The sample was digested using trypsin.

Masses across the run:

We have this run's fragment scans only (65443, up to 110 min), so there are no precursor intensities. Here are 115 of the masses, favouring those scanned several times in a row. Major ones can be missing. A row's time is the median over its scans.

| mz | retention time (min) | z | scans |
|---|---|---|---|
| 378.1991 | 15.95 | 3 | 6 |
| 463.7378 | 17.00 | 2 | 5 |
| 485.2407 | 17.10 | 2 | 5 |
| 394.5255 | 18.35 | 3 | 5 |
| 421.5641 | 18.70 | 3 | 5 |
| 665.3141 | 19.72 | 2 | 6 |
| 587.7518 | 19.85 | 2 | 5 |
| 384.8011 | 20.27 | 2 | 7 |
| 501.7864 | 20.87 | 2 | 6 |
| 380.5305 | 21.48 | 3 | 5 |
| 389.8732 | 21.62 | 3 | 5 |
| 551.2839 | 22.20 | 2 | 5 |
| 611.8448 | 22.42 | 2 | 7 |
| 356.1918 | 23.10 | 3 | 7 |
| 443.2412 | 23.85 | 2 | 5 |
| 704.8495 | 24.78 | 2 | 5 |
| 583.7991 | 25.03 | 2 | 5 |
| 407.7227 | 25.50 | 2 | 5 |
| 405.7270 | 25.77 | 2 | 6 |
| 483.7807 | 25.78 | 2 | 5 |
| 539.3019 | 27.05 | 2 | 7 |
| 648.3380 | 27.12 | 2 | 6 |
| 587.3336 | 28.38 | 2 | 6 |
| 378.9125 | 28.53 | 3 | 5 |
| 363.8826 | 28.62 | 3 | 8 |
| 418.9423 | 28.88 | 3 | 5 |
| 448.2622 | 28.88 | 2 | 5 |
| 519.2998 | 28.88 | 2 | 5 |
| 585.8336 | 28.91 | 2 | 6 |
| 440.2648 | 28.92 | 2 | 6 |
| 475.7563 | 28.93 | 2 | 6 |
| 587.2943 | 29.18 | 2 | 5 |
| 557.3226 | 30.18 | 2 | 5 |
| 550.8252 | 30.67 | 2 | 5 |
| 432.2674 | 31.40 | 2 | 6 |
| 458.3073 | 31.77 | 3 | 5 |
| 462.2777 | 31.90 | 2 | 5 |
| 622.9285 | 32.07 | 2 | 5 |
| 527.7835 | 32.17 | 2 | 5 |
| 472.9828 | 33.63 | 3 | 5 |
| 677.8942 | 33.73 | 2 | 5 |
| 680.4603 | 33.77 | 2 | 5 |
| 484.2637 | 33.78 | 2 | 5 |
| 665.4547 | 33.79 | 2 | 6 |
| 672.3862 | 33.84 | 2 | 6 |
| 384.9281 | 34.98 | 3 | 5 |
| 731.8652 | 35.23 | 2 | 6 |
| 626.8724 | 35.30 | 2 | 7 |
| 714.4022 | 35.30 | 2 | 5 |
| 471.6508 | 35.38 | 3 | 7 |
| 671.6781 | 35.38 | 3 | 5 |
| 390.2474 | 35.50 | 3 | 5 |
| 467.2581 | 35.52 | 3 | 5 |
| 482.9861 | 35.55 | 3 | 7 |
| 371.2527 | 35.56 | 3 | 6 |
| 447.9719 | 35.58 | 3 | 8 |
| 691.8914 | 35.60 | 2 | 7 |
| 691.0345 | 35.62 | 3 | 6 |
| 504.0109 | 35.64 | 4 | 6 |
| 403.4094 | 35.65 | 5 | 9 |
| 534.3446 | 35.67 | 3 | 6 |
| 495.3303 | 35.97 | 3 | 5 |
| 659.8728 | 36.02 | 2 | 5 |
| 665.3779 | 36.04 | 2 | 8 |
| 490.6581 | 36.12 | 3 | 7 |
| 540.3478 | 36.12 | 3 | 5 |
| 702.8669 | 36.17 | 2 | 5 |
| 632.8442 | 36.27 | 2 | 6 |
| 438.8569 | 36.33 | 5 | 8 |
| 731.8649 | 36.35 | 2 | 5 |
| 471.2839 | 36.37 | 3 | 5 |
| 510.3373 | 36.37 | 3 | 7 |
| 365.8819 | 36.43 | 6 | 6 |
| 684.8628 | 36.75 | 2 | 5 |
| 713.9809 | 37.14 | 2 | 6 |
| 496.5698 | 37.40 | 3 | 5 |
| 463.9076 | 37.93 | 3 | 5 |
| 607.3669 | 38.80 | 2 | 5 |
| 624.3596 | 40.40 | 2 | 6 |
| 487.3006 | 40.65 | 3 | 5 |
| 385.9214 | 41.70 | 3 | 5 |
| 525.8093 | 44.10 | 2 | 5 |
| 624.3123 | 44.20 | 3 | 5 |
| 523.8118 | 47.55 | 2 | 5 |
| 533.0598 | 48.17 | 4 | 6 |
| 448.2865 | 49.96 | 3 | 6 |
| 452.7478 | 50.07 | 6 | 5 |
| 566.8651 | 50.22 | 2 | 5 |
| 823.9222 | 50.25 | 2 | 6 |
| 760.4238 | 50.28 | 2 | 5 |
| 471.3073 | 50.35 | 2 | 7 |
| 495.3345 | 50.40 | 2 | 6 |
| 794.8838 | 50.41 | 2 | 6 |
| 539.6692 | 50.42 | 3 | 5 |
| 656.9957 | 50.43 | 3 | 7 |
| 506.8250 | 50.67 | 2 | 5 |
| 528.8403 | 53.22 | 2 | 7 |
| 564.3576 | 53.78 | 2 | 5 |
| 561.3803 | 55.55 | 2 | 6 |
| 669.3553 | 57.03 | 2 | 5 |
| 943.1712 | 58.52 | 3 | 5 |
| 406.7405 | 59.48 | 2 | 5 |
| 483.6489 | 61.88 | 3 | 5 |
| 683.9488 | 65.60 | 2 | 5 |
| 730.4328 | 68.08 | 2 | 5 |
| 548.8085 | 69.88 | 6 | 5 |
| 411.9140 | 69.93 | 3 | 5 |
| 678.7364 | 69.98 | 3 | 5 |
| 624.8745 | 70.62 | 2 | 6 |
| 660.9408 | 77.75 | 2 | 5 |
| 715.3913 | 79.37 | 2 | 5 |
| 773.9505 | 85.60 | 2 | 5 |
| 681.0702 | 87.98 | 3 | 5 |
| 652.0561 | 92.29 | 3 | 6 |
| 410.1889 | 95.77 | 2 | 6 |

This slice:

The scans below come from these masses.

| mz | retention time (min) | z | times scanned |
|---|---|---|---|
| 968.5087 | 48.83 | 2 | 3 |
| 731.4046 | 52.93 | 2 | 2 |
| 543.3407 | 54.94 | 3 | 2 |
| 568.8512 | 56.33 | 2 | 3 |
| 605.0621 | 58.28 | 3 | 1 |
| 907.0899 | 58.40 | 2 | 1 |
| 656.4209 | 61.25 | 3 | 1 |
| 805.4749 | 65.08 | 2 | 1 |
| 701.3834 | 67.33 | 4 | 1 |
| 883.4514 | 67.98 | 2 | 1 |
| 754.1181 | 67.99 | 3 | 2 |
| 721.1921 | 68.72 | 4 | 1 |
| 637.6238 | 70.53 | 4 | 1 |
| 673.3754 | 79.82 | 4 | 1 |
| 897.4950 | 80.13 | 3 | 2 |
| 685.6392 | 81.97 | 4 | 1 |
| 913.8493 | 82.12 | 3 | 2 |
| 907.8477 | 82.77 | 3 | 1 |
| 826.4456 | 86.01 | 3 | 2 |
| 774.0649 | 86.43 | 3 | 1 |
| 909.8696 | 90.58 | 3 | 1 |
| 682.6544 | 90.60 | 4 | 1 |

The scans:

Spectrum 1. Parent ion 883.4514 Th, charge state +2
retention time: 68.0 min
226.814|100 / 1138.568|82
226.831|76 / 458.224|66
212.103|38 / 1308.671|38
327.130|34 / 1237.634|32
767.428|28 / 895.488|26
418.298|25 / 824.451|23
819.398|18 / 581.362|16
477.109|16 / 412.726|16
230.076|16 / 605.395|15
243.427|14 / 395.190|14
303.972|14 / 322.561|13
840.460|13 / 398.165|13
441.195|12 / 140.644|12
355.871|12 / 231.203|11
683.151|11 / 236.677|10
Interpretation: [+304.2071]-IYGEGAQDVAPNDI
Confidence in the match: almost certain, 99%
Identified fragments: 212.10 = PN internal | 230.08 = ND internal | 327.13 = PND internal | 398.17 = APND internal | 418.30 = b1 | 441.20 = y4-NH3 | 458.22 = y4 | 581.36 = b2 | 767.43 = b4 | 824.45 = b5 | 895.49 = b6 | 1138.57 = b8 | 1237.63 = b9 | 1308.67 = b10

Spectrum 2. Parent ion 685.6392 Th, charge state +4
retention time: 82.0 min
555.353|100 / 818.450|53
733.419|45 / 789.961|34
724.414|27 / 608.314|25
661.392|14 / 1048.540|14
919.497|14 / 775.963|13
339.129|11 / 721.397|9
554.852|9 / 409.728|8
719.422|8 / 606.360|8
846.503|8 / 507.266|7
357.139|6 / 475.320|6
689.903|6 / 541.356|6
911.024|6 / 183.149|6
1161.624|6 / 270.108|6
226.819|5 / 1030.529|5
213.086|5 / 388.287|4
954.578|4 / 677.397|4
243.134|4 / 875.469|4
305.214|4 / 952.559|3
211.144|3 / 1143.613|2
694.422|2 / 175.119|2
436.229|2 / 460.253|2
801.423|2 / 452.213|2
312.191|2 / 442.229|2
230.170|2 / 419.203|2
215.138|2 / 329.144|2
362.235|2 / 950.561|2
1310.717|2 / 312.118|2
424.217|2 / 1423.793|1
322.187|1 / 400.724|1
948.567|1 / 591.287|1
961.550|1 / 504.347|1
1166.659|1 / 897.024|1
Interpretation: [+304.2071]-GLMAK[+304.2071]PDGSIIETPITANFR
Confidence in the match: almost certain, 99%
Identified fragments: 175.12 = y1 | 183.15 = PI-CO internal | 211.14 = PI internal | 213.09 = PD internal | 215.14 = IT internal | 243.13 = IE internal | 270.11 = PDG internal | 305.21 = whole tag | 312.19 = TPI internal | 322.19 = y2 | 357.14 = PDGS internal | 362.24 = b1 | 400.72 = y7-H2O++ | 409.73 = y7++ | 419.20 = y3-NH3 | 436.23 = y3 | 460.25 = y8++ | 475.32 = b2 | 504.35 = AK[+304.2071] internal | 507.27 = y4 | 555.35 = b5++ | 591.29 = y5-NH3 | 606.36 = b3 | 608.31 = y5 | 661.39 = b7++ | 677.40 = b4 | 689.90 = b8++ | 721.40 = y6 | 724.41 = b9-H2O++ | 733.42 = b9++ | 789.96 = b10++ | 801.42 = y7-NH3 | 818.45 = y7 | 846.50 = b11++ | 911.02 = b12++ | 919.50 = y8 | 961.55 = b13++ | 1030.53 = y9-H2O | 1048.54 = y9 | 1143.61 = y10-H2O | 1161.62 = y10

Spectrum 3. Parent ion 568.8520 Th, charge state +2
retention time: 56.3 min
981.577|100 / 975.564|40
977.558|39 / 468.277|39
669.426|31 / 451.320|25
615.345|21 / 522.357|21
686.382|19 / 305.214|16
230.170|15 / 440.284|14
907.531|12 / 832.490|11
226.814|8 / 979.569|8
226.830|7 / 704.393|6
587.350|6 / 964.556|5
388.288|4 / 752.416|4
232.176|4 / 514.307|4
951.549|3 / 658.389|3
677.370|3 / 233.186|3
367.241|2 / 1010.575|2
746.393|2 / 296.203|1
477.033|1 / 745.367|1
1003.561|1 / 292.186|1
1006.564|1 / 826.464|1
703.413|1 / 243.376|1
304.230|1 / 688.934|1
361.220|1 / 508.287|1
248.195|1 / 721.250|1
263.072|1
Interpretation: [+42.0106]-ITTRTAK[+304.2071]
Confidence in the match: about even, 40%
Identified fragments: 305.21 = whole tag | 451.32 = y1 | 522.36 = y2 | 587.35 = a5 | 615.35 = b5 | 658.39 = a6 | 686.38 = b6

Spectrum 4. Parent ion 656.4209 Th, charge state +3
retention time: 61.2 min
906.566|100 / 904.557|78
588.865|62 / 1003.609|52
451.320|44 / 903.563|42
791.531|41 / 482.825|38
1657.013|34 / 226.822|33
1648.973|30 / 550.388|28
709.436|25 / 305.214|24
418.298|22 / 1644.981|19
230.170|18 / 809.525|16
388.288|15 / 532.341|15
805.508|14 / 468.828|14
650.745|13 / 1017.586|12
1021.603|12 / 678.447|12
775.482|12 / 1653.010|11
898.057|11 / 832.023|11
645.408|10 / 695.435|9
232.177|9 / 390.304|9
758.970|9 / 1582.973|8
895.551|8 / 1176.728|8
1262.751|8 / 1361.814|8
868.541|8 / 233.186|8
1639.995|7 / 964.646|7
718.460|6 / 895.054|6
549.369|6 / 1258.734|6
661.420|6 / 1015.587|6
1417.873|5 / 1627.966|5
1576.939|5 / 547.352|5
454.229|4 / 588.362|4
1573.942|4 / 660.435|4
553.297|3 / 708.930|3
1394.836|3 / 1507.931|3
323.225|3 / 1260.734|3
Interpretation: [+304.2071]-LNK[+304.2071]PDLQVK[+304.2071]
Confidence in the match: almost certain, 99%
Identified fragments: 305.21 = whole tag | 390.30 = a1 | 418.30 = b1 | 451.32 = y1 | 454.23 = PDLQ internal | 482.83 = b3++ | 532.34 = b2 | 547.35 = NK[+304.2071] internal | 550.39 = y2 | 553.30 = PDLQV internal | 588.87 = b5++ | 645.41 = b6++ | 650.75 = prec-NH3+++ | 660.44 = y3-H2O | 661.42 = y3-NH3 | 678.45 = y3 | 709.44 = b7++ | 718.46 = y7++ | 758.97 = b8++ | 775.48 = y8++ | 791.53 = y4 | 906.57 = y5 | 964.65 = b3 | 1003.61 = y6 | 1176.73 = b5 | 1417.87 = b7

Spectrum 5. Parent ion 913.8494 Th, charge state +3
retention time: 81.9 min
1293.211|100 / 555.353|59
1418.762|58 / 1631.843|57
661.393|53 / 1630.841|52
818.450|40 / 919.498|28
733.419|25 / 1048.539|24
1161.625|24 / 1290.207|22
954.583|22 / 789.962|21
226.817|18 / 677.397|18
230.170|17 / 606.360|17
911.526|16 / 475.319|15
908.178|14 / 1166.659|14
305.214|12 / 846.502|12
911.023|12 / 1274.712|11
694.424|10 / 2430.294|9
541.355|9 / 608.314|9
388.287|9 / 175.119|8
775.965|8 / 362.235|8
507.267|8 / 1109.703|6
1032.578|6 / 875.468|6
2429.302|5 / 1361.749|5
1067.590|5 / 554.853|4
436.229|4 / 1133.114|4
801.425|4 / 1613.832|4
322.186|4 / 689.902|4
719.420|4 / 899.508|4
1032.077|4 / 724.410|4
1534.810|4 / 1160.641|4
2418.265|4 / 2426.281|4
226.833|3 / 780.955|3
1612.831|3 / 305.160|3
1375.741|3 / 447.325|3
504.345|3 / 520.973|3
The same neutral mass as scan 2, in a different charge state and at about the same time. The peaks in common include scan 2's y2, y3, y4, y5, y7, y8, y9 and y10.
Interpretation: [+304.2071]-GLMAK[+304.2071]PDGSIIETPITANFR
Confidence in the match: almost certain, 99%
Identified fragments: 175.12 = y1 | 305.16 = y2-NH3 | 305.21 = whole tag | 322.19 = y2 | 362.24 = b1 | 436.23 = y3 | 447.33 = a2 | 475.32 = b2 | 504.35 = AK[+304.2071] internal | 507.27 = y4 | 555.35 = b5++ | 606.36 = b3 | 608.31 = y5 | 661.39 = b7++ | 677.40 = b4 | 689.90 = b8++ | 724.41 = b9-H2O++ | 733.42 = b9++ | 780.96 = b10-H2O++ | 789.96 = b10++ | 801.43 = y7-NH3 | 818.45 = y7 | 846.50 = b11++ | 908.18 = prec-NH3+++ | 911.02 = b12++ | 911.53 = b12++ 13C | 919.50 = y8 | 1032.08 = y16++ | 1032.58 = y16++ 13C | 1048.54 = y9 | 1067.59 = y17++ | 1109.70 = b5 | 1133.11 = y18++ | 1161.63 = y10 | 1274.71 = y11 | 1361.75 = y12 | 1418.76 = y13 | 1612.83 = y15-H2O | 1613.83 = y15-H2O 13C | 1630.84 = y15 | 1631.84 = y15 13C

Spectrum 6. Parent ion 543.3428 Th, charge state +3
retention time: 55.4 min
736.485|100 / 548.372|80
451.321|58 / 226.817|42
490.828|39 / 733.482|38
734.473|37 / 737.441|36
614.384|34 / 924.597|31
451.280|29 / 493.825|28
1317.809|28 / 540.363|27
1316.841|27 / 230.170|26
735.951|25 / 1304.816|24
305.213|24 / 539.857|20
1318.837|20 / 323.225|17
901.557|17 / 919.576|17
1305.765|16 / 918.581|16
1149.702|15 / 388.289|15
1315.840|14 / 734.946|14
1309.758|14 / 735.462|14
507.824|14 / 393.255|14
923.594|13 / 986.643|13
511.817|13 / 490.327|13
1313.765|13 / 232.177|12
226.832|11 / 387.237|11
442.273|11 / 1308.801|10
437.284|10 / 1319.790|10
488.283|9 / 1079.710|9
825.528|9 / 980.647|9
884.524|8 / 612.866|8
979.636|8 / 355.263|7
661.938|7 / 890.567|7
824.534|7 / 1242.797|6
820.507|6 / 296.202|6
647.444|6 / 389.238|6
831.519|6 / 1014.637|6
Interpretation: [+304.2071]-RGIVGNIYK[+304.2071]
Confidence in the match: highly likely, 85%
Identified fragments: 305.21 = whole tag | 442.27 = b6-H2O++ | 451.28 = b6++ | 451.32 = y1 | 507.82 = b7++ | 614.38 = y2 | 884.52 = b6-NH3 | 901.56 = b6 | 986.64 = a7 | 1014.64 = b7

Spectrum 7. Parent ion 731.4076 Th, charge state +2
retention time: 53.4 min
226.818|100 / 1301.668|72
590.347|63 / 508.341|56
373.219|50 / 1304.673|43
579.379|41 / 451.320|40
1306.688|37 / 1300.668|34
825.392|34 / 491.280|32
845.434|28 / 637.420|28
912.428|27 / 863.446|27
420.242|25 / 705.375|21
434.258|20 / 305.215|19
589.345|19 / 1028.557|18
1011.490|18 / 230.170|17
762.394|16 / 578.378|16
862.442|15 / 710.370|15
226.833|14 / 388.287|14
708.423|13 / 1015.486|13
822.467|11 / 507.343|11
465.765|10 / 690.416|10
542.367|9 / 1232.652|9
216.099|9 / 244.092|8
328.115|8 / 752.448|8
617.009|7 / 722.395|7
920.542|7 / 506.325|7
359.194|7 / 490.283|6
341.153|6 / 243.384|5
Interpretation: [+304.2071]-EFEDSVK[+304.2071]
Confidence in the match: highly likely, 95%
Identified fragments: 305.22 = whole tag | 434.26 = b1 | 451.32 = y1 | 637.42 = y3 | 710.37 = b3 | 752.45 = y4 | 825.39 = b4 | 912.43 = b5 | 1011.49 = b6 | 1028.56 = y6

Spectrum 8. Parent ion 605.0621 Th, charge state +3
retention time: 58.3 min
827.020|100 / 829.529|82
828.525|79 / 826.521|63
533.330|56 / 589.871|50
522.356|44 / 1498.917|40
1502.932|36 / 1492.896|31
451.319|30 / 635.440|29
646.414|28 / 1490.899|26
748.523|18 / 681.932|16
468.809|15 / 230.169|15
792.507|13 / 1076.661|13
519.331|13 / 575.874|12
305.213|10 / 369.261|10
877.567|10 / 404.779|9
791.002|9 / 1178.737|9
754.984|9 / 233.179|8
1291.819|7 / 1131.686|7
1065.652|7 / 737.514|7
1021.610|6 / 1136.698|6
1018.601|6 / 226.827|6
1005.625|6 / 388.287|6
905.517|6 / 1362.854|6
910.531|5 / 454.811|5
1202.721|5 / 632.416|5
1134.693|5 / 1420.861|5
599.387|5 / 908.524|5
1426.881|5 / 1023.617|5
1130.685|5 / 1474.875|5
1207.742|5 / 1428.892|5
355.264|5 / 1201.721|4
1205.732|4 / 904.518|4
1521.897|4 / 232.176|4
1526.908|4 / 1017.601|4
Interpretation: [+304.2071]-K[+304.2071]AQELLAK[+304.2071]
Confidence in the match: almost certain, 99%
Identified fragments: 305.21 = whole tag | 369.26 = b1++ | 404.78 = b2++ | 451.32 = y1 | 468.81 = b3++ | 522.36 = y2 | 533.33 = b4++ | 589.87 = b5++ | 599.39 = prec-NH3+++ | 635.44 = y3 | 646.41 = b6++ | 681.93 = b7++ | 737.51 = b1 | 748.52 = y4 | 877.57 = y5 | 1005.63 = y6 | 1065.65 = b4 | 1076.66 = y7 | 1178.74 = b5 | 1291.82 = b6 | 1362.85 = b7

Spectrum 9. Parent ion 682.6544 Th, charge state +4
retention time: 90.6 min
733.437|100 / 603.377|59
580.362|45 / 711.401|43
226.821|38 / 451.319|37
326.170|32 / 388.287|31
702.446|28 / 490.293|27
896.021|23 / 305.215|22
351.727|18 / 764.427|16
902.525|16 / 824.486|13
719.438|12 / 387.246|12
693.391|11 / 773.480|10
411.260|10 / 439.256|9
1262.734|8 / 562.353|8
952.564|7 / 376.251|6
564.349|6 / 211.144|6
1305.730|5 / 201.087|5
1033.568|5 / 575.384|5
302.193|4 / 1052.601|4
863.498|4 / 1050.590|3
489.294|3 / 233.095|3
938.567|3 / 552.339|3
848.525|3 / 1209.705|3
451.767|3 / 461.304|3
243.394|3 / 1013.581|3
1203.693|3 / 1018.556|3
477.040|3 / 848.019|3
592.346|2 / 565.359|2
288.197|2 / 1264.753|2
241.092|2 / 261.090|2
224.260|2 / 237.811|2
Interpretation: [+304.2071]-ANLVAEMK[+304.2071]PLDILMEK[+304.2071]
Confidence in the match: almost certain, 99%
Identified fragments: 201.09 = AE internal | 211.14 = PL internal | 233.10 = EM-CO internal | 261.09 = EM internal | 305.22 = whole tag | 326.17 = PLD internal | 376.25 = b1 | 439.26 = PLDI internal | 451.32 = y1 | 490.29 = b2 | 552.34 = PLDIL internal | 562.35 = y2-H2O | 564.35 = MK[+304.2071] internal | 575.38 = a3 | 580.36 = y2 | 603.38 = b3 | 693.39 = y3-H2O | 702.45 = b4 | 711.40 = y3 | 733.44 = b8++ | 764.43 = AEMK[+304.2071] internal | 773.48 = b5 | 824.49 = y4 | 848.02 = y9++ | 848.53 = y9++ 13C | 896.02 = b11++ | 902.53 = b6 | 952.56 = b12++ | 1013.58 = y12++ | 1033.57 = b7 | 1052.60 = y6 | 1262.73 = y8

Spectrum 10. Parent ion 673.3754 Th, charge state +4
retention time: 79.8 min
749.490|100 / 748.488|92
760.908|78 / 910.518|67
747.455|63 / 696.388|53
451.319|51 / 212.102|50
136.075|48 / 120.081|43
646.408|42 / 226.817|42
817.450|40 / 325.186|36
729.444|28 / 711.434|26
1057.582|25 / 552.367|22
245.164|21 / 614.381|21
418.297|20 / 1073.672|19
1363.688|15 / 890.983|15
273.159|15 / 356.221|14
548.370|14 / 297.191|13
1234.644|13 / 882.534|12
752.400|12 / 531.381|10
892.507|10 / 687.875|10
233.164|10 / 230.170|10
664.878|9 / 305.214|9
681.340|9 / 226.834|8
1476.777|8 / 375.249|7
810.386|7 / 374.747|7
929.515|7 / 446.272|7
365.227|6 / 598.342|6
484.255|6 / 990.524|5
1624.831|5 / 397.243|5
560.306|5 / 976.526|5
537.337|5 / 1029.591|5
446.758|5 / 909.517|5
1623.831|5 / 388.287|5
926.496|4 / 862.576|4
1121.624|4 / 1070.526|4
Interpretation: [+304.2071]-ILDTYFIEGGRPANQPYK[+304.2071]
Confidence in the match: almost certain, 99%
Identified fragments: 120.08 = imm. F | 136.08 = imm. Y | 305.21 = whole tag | 356.22 = y3++ | 418.30 = b1 | 451.32 = y1 | 531.38 = b2 | 614.38 = y2 | 646.41 = b3 | 687.88 = y10-NH3++ | 696.39 = y10++ | 711.43 = y3 | 729.44 = b4-H2O | 747.46 = b4 | 752.40 = y11-NH3++ | 760.91 = y11++ | 817.45 = y12++ | 890.98 = y13++ | 892.51 = b5-H2O | 910.52 = b5 | 926.50 = b14++ | 990.52 = b15++ | 1029.59 = a6 | 1057.58 = b6 | 1121.62 = y7

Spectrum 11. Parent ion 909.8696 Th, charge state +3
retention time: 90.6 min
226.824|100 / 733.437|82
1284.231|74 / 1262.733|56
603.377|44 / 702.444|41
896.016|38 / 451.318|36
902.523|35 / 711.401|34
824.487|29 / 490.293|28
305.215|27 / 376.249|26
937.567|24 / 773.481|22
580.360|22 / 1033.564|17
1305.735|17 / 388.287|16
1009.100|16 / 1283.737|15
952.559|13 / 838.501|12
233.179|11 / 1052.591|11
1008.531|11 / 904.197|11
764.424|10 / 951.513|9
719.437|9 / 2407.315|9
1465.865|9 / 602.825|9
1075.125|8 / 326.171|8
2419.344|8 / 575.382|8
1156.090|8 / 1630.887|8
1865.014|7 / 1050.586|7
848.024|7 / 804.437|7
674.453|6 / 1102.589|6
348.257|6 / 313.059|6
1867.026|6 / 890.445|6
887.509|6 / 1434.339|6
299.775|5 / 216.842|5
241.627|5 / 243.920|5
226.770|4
Same neutral mass as scan 9, at another charge and at about the same time. Shared peaks include that scan's b12++, y1, y2, y3, y4, y6, y8 and y9++.
Interpretation: [+304.2071]-ANLVAEMK[+304.2071]PLDILMEK[+304.2071]
Confidence in the match: almost certain, 99%
Identified fragments: 305.22 = whole tag | 326.17 = PLD internal | 348.26 = a1 | 376.25 = b1 | 451.32 = y1 | 490.29 = b2 | 575.38 = a3 | 580.36 = y2 | 603.38 = b3 | 674.45 = a4 | 702.44 = b4 | 711.40 = y3 | 733.44 = b8++ | 764.42 = AEMK[+304.2071] internal | 773.48 = b5 | 824.49 = y4 | 838.50 = b10++ | 848.02 = y9++ | 887.51 = b11-NH3++ | 896.02 = b11++ | 902.52 = b6 | 904.20 = prec-NH3+++ | 937.57 = y5 | 952.56 = b12++ | 1009.10 = b13++ | 1033.56 = b7 | 1052.59 = y6 | 1262.73 = y8 | 1465.87 = b8

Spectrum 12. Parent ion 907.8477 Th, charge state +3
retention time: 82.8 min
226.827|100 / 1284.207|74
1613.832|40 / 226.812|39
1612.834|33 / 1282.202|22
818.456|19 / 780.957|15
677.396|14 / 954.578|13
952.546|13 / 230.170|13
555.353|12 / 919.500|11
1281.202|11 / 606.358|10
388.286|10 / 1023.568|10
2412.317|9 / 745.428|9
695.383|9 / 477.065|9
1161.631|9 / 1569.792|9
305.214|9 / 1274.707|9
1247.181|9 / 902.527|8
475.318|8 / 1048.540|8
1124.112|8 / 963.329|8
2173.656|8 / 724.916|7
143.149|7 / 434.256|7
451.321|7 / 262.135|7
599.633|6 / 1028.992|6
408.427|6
Interpretation: [+304.2071]-GLMAK[+304.2071]PD[-18.0106]GSIIETPITANFR
Confidence in the match: less likely, 20%
Lower-ranked matches: [+304.2071]-GLMAK[+304.2071]PDGS[-18.0106]IIETPITANFR - less likely, 15%
Identified fragments, taking the likeliest candidate: 305.21 = whole tag | 475.32 = b2 | 555.35 = b5++ | 606.36 = b3 | 677.40 = b4 | 780.96 = b10++ | 818.46 = y7 | 919.50 = y8 | 952.55 = b13++ | 1048.54 = y9 | 1124.11 = y18++ | 1161.63 = y10 | 1274.71 = y11 | 1612.83 = y15 | 1613.83 = y15 13C

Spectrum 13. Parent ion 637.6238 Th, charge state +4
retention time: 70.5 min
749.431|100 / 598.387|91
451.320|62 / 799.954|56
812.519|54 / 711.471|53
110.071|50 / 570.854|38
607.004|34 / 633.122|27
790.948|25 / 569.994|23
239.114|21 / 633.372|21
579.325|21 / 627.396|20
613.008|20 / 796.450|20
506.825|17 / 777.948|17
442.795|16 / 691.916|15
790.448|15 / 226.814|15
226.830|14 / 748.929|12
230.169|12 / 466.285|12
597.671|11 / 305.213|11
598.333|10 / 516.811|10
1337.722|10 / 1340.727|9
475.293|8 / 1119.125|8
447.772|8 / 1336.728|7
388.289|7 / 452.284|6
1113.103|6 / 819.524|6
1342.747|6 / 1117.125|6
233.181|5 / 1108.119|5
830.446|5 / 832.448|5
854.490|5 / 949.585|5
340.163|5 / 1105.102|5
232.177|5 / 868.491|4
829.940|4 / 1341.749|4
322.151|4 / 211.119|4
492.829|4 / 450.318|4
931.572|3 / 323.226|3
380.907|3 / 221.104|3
Interpretation: [+304.2071]-FK[+304.2071]QQLEDTHTLFK[+304.2071]
Confidence in the match: almost certain, 99%
Identified fragments: 110.07 = imm. H | 211.12 = TH-CO internal | 221.10 = TH-H2O internal | 239.11 = TH internal | 305.21 = whole tag | 322.15 = THT-H2O internal | 340.16 = THT internal | 442.80 = b2++ | 451.32 = y1 | 452.28 = b1 | 466.29 = y5-H2O++ | 475.29 = y5++ | 506.83 = b3++ | 516.81 = y6-H2O++ | 570.85 = b4++ | 579.33 = b9+++ | 598.39 = y2 | 613.01 = b10+++ | 627.40 = b5++ | 633.12 = prec-H2O++++ | 633.37 = prec-NH3++++ | 691.92 = b6++ | 711.47 = y3 | 749.43 = b7++ | 790.95 = b8-H2O++ | 799.95 = b8++ | 812.52 = y4 | 832.45 = y11++ | 868.49 = b9++ | 931.57 = y5-H2O | 949.59 = y5

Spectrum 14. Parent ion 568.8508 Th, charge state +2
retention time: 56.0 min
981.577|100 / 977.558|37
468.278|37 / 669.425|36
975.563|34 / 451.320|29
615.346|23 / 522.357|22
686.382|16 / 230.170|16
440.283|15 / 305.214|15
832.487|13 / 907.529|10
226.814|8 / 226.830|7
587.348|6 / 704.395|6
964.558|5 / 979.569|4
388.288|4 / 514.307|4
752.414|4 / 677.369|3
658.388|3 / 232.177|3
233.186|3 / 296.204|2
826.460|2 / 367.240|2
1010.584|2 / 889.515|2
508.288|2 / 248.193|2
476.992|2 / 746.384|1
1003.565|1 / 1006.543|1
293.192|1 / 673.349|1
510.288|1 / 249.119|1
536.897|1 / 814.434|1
Interpretation: [+42.0106]-ITTRTAK[+304.2071]
Confidence in the match: about even, 45%
Identified fragments: 305.21 = whole tag | 451.32 = y1 | 522.36 = y2 | 587.35 = a5 | 615.35 = b5 | 658.39 = a6 | 686.38 = b6

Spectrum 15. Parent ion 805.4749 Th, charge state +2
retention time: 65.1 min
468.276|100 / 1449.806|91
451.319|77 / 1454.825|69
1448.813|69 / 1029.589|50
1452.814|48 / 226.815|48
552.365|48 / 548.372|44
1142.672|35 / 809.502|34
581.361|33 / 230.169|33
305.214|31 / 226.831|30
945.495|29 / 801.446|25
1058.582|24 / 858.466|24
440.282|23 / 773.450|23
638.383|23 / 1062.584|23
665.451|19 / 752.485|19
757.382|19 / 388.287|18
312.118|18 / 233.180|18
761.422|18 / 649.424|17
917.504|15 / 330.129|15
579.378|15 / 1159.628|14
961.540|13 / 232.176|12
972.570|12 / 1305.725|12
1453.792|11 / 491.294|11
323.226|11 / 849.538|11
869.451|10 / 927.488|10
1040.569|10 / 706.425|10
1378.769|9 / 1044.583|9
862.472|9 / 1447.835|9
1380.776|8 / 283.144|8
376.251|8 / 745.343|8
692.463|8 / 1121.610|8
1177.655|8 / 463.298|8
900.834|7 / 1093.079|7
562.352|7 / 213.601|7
Interpretation: [+304.2071]-YIGYGSITK[+304.2071]
Confidence in the match: almost certain, 99%
Identified fragments: 305.21 = whole tag | 440.28 = a1 | 451.32 = y1 | 468.28 = b1 | 552.37 = y2 | 581.36 = b2 | 638.38 = b3 | 665.45 = y3 | 752.49 = y4 | 773.45 = a4 | 801.45 = b4 | 809.50 = y5 | 858.47 = b5 | 917.50 = a6 | 927.49 = b6-H2O | 945.50 = b6 | 972.57 = y6 | 1029.59 = y7 | 1040.57 = b7-H2O | 1058.58 = b7 | 1142.67 = y8 | 1159.63 = b8
Apparently also in the isolation window: [+304.2071]-WNGVTVTPK[+304.2071]/2 at m/z 805.48, with 548.37 = y2 | 649.42 = y3 | 761.42 = b4 | 849.54 = y5 | 862.47 = b5 | 961.54 = b6 | 1062.58 = b7

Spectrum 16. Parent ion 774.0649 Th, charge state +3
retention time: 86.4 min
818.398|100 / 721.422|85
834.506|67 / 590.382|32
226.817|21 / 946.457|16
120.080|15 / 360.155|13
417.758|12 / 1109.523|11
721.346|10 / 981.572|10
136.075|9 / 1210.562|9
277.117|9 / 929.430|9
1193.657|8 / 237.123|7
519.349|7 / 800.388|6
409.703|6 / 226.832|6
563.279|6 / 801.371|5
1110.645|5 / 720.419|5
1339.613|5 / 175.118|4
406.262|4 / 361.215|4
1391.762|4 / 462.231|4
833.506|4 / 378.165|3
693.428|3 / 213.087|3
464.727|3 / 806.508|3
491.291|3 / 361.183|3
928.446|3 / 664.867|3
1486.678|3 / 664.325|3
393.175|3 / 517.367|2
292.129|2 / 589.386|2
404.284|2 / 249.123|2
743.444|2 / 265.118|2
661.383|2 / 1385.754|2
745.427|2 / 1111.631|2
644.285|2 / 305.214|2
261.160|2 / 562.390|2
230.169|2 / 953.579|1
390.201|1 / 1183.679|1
Interpretation: [+304.2071]-TLAMIFETYQPGTTTGER
Confidence in the match: almost certain, 99%
Identified fragments: 120.08 = imm. F | 136.08 = imm. Y | 175.12 = y1 | 237.12 = TY-CO internal | 249.12 = FE-CO internal | 261.16 = IF internal | 265.12 = TY internal | 277.12 = FE internal | 292.13 = YQ internal | 305.21 = whole tag | 360.16 = FET-H2O internal | 361.18 = y3 | 378.17 = FET internal | 390.20 = IFE internal | 393.18 = TYQ internal | 406.26 = b1 | 409.70 = y8++ | 462.23 = y4 | 464.73 = y9-H2O++ | 519.35 = b2 | 562.39 = a3 | 563.28 = y5 | 590.38 = b3 | 664.33 = y6 | 693.43 = a4 | 721.35 = y7 | 721.42 = b4 | 800.39 = y14++ | 801.37 = y8-NH3 | 806.51 = a5 | 818.40 = y8 | 834.51 = b5 | 928.45 = y9-H2O | 929.43 = y9-NH3 | 946.46 = y9 | 953.58 = a6 | 981.57 = b6 | 1109.52 = y10 | 1193.66 = b8-H2O | 1210.56 = y11 | 1339.61 = y12 | 1486.68 = y13

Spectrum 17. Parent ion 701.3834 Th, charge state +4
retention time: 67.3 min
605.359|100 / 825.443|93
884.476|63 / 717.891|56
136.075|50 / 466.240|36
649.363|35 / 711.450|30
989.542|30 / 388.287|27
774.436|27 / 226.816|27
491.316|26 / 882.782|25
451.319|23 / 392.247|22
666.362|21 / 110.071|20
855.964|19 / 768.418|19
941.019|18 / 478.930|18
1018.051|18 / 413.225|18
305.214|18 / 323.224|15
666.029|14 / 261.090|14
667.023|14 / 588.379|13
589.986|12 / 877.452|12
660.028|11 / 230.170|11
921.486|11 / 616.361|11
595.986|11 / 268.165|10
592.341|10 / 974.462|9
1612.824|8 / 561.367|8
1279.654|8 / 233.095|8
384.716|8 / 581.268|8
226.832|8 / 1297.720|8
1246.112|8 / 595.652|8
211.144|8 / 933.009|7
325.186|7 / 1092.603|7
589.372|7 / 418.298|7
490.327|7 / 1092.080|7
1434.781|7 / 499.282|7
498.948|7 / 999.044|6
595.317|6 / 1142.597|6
Interpretation: [+304.2071]-SVNYGPLGYIHNGK[+304.2071]IDYQR
Confidence in the match: almost certain, 99%
Identified fragments: 110.07 = imm. H | 136.08 = imm. Y | 211.14 = PL internal | 268.17 = GPL internal | 305.21 = whole tag | 325.19 = GPLG internal | 392.25 = b1 | 466.24 = y3 | 478.93 = y9+++ | 490.33 = GK[+304.2071] internal | 491.32 = b2 | 581.27 = y4 | 589.99 = y12+++ | 592.34 = y7++ | 605.36 = b3 | 649.36 = y8++ | 660.03 = y14+++ | 717.89 = y9++ | 768.42 = b4 | 774.44 = y10++ | 825.44 = b5 | 855.96 = y11++ | 884.48 = y12++ | 941.02 = y13++ | 989.54 = y14++ | 1018.05 = y15++ | 1092.60 = b8 | 1297.72 = y8 | 1434.78 = y9

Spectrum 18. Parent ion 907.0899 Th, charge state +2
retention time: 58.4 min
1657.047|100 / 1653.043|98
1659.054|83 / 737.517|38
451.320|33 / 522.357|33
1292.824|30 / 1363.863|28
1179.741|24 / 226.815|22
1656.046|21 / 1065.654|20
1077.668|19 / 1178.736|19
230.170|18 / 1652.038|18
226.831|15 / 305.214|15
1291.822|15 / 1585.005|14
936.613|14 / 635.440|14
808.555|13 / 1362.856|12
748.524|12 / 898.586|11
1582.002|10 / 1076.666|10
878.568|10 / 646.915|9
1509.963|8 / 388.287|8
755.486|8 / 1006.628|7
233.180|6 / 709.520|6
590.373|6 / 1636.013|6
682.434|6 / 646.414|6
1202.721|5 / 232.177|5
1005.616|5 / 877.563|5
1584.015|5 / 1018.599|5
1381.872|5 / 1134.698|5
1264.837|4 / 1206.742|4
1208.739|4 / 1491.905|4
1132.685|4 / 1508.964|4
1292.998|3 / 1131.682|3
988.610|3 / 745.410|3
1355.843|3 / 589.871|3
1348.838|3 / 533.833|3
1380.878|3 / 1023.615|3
The same neutral mass as scan 8, at another charge and at about the same time. Shared peaks include that scan's b7, y1, y2, y3, y4, y5, y6 and y7.
Interpretation: [+304.2071]-K[+304.2071]AQELLAK[+304.2071]
Confidence in the match: almost certain, 99%
Identified fragments: 305.21 = whole tag | 451.32 = y1 | 522.36 = y2 | 589.87 = b5++ | 635.44 = y3 | 646.41 = b6++ | 709.52 = a1 | 737.52 = b1 | 748.52 = y4 | 808.56 = b2 | 877.56 = y5 | 936.61 = b3 | 1005.62 = y6 | 1065.65 = b4 | 1076.67 = y7 | 1178.74 = b5 | 1179.74 = b5 13C | 1291.82 = b6 | 1362.86 = b7

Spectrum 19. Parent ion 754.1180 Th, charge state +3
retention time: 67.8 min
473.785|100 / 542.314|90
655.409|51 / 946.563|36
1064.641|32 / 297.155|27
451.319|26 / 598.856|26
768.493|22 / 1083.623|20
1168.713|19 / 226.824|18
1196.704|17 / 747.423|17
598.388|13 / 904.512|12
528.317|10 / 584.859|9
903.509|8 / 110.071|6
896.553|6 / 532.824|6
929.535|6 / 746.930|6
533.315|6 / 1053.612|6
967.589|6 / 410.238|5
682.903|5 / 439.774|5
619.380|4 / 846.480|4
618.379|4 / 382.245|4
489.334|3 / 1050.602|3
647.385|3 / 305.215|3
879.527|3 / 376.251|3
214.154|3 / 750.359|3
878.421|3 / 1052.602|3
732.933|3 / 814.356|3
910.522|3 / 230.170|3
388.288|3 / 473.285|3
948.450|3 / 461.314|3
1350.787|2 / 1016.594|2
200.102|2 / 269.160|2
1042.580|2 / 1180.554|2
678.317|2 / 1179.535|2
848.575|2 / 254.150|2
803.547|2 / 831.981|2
Interpretation: [+304.2071]-RGTVIDHIPAQIGFK[+304.2071]
Confidence in the match: almost certain, 99%
Identified fragments: 110.07 = imm. H | 200.10 = AQ internal | 297.16 = PAQ internal | 305.22 = whole tag | 410.24 = IPAQ internal | 451.32 = y1 | 461.31 = b1 | 473.79 = b6++ | 532.82 = y7++ | 542.31 = b7++ | 598.39 = y2 | 598.86 = b8++ | 619.38 = b3 | 647.39 = b9++ | 655.41 = y3 | 682.90 = b10++ | 746.93 = b11++ | 768.49 = y4 | 831.98 = b13++ | 879.53 = y5-NH3 | 896.55 = y5 | 929.54 = b6-NH3 | 946.56 = b6 | 967.59 = y6 | 1064.64 = y7 | 1083.62 = b7 | 1168.71 = a8 | 1196.70 = b8
Apparently also in the isolation window: [+304.2071]-ALEEVGLTEAQAQEM[+15.9949]YR/3 at m/z 753.38, with 489.33 = b2 | 618.38 = b3 | 747.42 = b4 | 903.51 = b6 | 1016.59 = b7

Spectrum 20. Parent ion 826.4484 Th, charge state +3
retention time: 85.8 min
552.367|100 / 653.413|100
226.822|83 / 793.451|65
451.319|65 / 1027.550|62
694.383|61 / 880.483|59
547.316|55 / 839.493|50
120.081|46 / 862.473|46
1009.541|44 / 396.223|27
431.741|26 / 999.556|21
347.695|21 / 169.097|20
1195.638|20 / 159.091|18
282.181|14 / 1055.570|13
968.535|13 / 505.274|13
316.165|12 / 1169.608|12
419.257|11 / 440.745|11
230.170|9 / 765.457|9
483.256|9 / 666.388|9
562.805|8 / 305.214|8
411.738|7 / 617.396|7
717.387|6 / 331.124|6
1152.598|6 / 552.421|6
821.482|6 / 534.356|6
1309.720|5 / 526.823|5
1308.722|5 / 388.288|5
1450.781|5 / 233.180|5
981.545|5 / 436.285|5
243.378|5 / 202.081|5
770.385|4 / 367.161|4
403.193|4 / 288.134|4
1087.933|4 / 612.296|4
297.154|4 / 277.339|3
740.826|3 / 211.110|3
Interpretation: [+304.2071]-NQFVSFPALNSEWTTK[+304.2071]
Confidence in the match: almost certain, 99%
Identified fragments: 120.08 = imm. F | 159.09 = imm. W | 169.10 = PA internal | 202.08 = NS internal | 282.18 = PAL internal | 288.13 = WT internal | 305.21 = whole tag | 316.17 = FPA internal | 331.12 = NSE internal | 396.22 = PALN internal | 403.19 = SFPA internal | 411.74 = y4-NH3++ | 419.26 = b1 | 451.32 = y1 | 483.26 = PALNS internal | 534.36 = y2-H2O | 547.32 = b2 | 552.37 = y2 | 612.30 = PALNSE internal | 653.41 = y3 | 666.39 = a3 | 694.38 = b3 | 717.39 = y10-NH3++ | 765.46 = a4 | 793.45 = b4 | 821.48 = y4-H2O | 839.49 = y4 | 862.47 = b5-H2O | 880.48 = b5 | 968.54 = y5 | 999.56 = a6 | 1009.54 = b6-H2O | 1027.55 = b6 | 1055.57 = y6 | 1169.61 = y7 | 1195.64 = b8 | 1308.72 = b9 | 1309.72 = b9 13C | 1450.78 = y10

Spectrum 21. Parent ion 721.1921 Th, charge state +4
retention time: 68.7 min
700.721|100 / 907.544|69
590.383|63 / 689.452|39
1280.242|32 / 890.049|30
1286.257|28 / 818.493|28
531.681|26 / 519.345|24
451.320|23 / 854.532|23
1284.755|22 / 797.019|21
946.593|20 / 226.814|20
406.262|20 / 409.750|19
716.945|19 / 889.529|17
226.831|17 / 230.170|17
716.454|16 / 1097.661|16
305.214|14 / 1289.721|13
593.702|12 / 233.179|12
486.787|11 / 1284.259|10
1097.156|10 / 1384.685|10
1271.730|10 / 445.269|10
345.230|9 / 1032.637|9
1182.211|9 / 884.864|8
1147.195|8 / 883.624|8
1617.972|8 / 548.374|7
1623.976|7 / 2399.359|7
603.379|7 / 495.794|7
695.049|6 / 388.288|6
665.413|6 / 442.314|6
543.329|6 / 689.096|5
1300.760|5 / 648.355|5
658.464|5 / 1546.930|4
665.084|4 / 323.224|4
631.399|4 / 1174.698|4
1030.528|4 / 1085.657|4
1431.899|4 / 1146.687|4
Interpretation: [+304.2071]-TIAVEATLADYNK[+304.2071]K[+304.2071]K[+304.2071]
Confidence in the match: almost certain, 99%
Identified fragments: 305.21 = whole tag | 406.26 = b1 | 442.31 = y2++ | 451.32 = y1 | 519.35 = b2 | 531.68 = y5+++ | 590.38 = b3 | 593.70 = y7+++ | 631.40 = y8+++ | 658.46 = y3++ | 665.08 = y9+++ | 665.41 = y9+++ 13C | 689.45 = b4 | 797.02 = y5++ | 818.49 = b5 | 854.53 = y6++ | 883.62 = y2 | 889.53 = b6 | 890.05 = y7++ | 946.59 = y8++ | 1032.64 = y10++ | 1085.66 = b8-H2O | 1097.16 = y11++ | 1097.66 = y11++ 13C | 1146.69 = y12++ | 1147.20 = y12++ 13C | 1174.70 = b9 | 1182.21 = y13++ | 1289.72 = b10

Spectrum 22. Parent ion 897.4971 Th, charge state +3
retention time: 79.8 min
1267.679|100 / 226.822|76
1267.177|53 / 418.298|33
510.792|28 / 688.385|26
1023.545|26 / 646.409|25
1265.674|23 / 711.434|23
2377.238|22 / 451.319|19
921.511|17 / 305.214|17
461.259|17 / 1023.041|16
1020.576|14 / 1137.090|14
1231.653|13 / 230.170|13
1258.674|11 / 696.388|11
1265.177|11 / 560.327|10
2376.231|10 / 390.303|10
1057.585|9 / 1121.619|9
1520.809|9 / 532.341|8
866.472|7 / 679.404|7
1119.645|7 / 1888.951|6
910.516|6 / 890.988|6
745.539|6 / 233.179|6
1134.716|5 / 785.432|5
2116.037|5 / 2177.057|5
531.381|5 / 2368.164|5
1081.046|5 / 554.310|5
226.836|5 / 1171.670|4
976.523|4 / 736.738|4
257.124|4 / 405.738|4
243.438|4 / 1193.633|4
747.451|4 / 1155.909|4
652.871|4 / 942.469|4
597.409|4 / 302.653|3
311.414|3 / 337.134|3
Same neutral mass as scan 10, in a different charge state and at about the same time. The peaks in common include scan 10's b4, b5, b6, y1, y3, y7, y10++ and y13++.
Interpretation: [+304.2071]-ILDTYFIEGGRPANQPYK[+304.2071]
Confidence in the match: almost certain, 99%
Identified fragments: 305.21 = whole tag | 390.30 = a1 | 418.30 = b1 | 451.32 = y1 | 531.38 = b2 | 646.41 = b3 | 696.39 = y10++ | 711.43 = y3 | 747.45 = b4 | 785.43 = b11++ | 890.99 = y13++ | 910.52 = b5 | 1023.04 = y15++ | 1023.55 = y15++ 13C | 1057.59 = b6 | 1121.62 = y7 | 1137.09 = y17++ | 1520.81 = y11

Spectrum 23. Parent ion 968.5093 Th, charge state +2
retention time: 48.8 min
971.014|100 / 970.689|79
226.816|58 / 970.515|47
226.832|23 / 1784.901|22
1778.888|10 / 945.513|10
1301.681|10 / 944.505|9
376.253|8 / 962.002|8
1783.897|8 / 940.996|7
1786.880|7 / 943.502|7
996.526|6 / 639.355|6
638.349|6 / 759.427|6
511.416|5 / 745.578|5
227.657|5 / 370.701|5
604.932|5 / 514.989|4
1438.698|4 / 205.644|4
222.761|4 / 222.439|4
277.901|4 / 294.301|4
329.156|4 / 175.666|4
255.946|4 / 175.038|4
Interpretation: no peptide assigned

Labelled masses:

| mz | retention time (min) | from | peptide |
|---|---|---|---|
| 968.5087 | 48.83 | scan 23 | no label |
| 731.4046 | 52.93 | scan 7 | [+304.2071]-EFEDSVK[+304.2071] |
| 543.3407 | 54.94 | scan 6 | [+304.2071]-RGIVGNIYK[+304.2071] |
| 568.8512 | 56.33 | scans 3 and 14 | [+42.0106]-ITTRTAK[+304.2071] (only a guess) |
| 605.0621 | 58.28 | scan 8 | [+304.2071]-K[+304.2071]AQELLAK[+304.2071] |
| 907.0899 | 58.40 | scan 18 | [+304.2071]-K[+304.2071]AQELLAK[+304.2071] |
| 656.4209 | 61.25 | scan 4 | [+304.2071]-LNK[+304.2071]PDLQVK[+304.2071] |
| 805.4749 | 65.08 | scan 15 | [+304.2071]-YIGYGSITK[+304.2071] |
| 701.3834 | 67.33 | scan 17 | [+304.2071]-SVNYGPLGYIHNGK[+304.2071]IDYQR |
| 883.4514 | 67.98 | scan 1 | [+304.2071]-IYGEGAQDVAPNDI |
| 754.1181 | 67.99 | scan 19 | [+304.2071]-RGTVIDHIPAQIGFK[+304.2071] |
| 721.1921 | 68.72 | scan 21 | [+304.2071]-TIAVEATLADYNK[+304.2071]K[+304.2071]K[+304.2071] |
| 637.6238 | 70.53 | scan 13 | [+304.2071]-FK[+304.2071]QQLEDTHTLFK[+304.2071] |
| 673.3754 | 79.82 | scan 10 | [+304.2071]-ILDTYFIEGGRPANQPYK[+304.2071] |
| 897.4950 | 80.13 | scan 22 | [+304.2071]-ILDTYFIEGGRPANQPYK[+304.2071] |
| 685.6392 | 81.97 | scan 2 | [+304.2071]-GLMAK[+304.2071]PDGSIIETPITANFR |
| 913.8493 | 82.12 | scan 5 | [+304.2071]-GLMAK[+304.2071]PDGSIIETPITANFR |
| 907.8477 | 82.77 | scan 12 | [+304.2071]-GLMAK[+304.2071]PD[-18.0106]GSIIETPITANFR (only a guess) |
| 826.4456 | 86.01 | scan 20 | [+304.2071]-NQFVSFPALNSEWTTK[+304.2071] |
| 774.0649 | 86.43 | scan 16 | [+304.2071]-TLAMIFETYQPGTTTGER |
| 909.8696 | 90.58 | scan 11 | [+304.2071]-ANLVAEMK[+304.2071]PLDILMEK[+304.2071] |
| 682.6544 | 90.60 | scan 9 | [+304.2071]-ANLVAEMK[+304.2071]PLDILMEK[+304.2071] |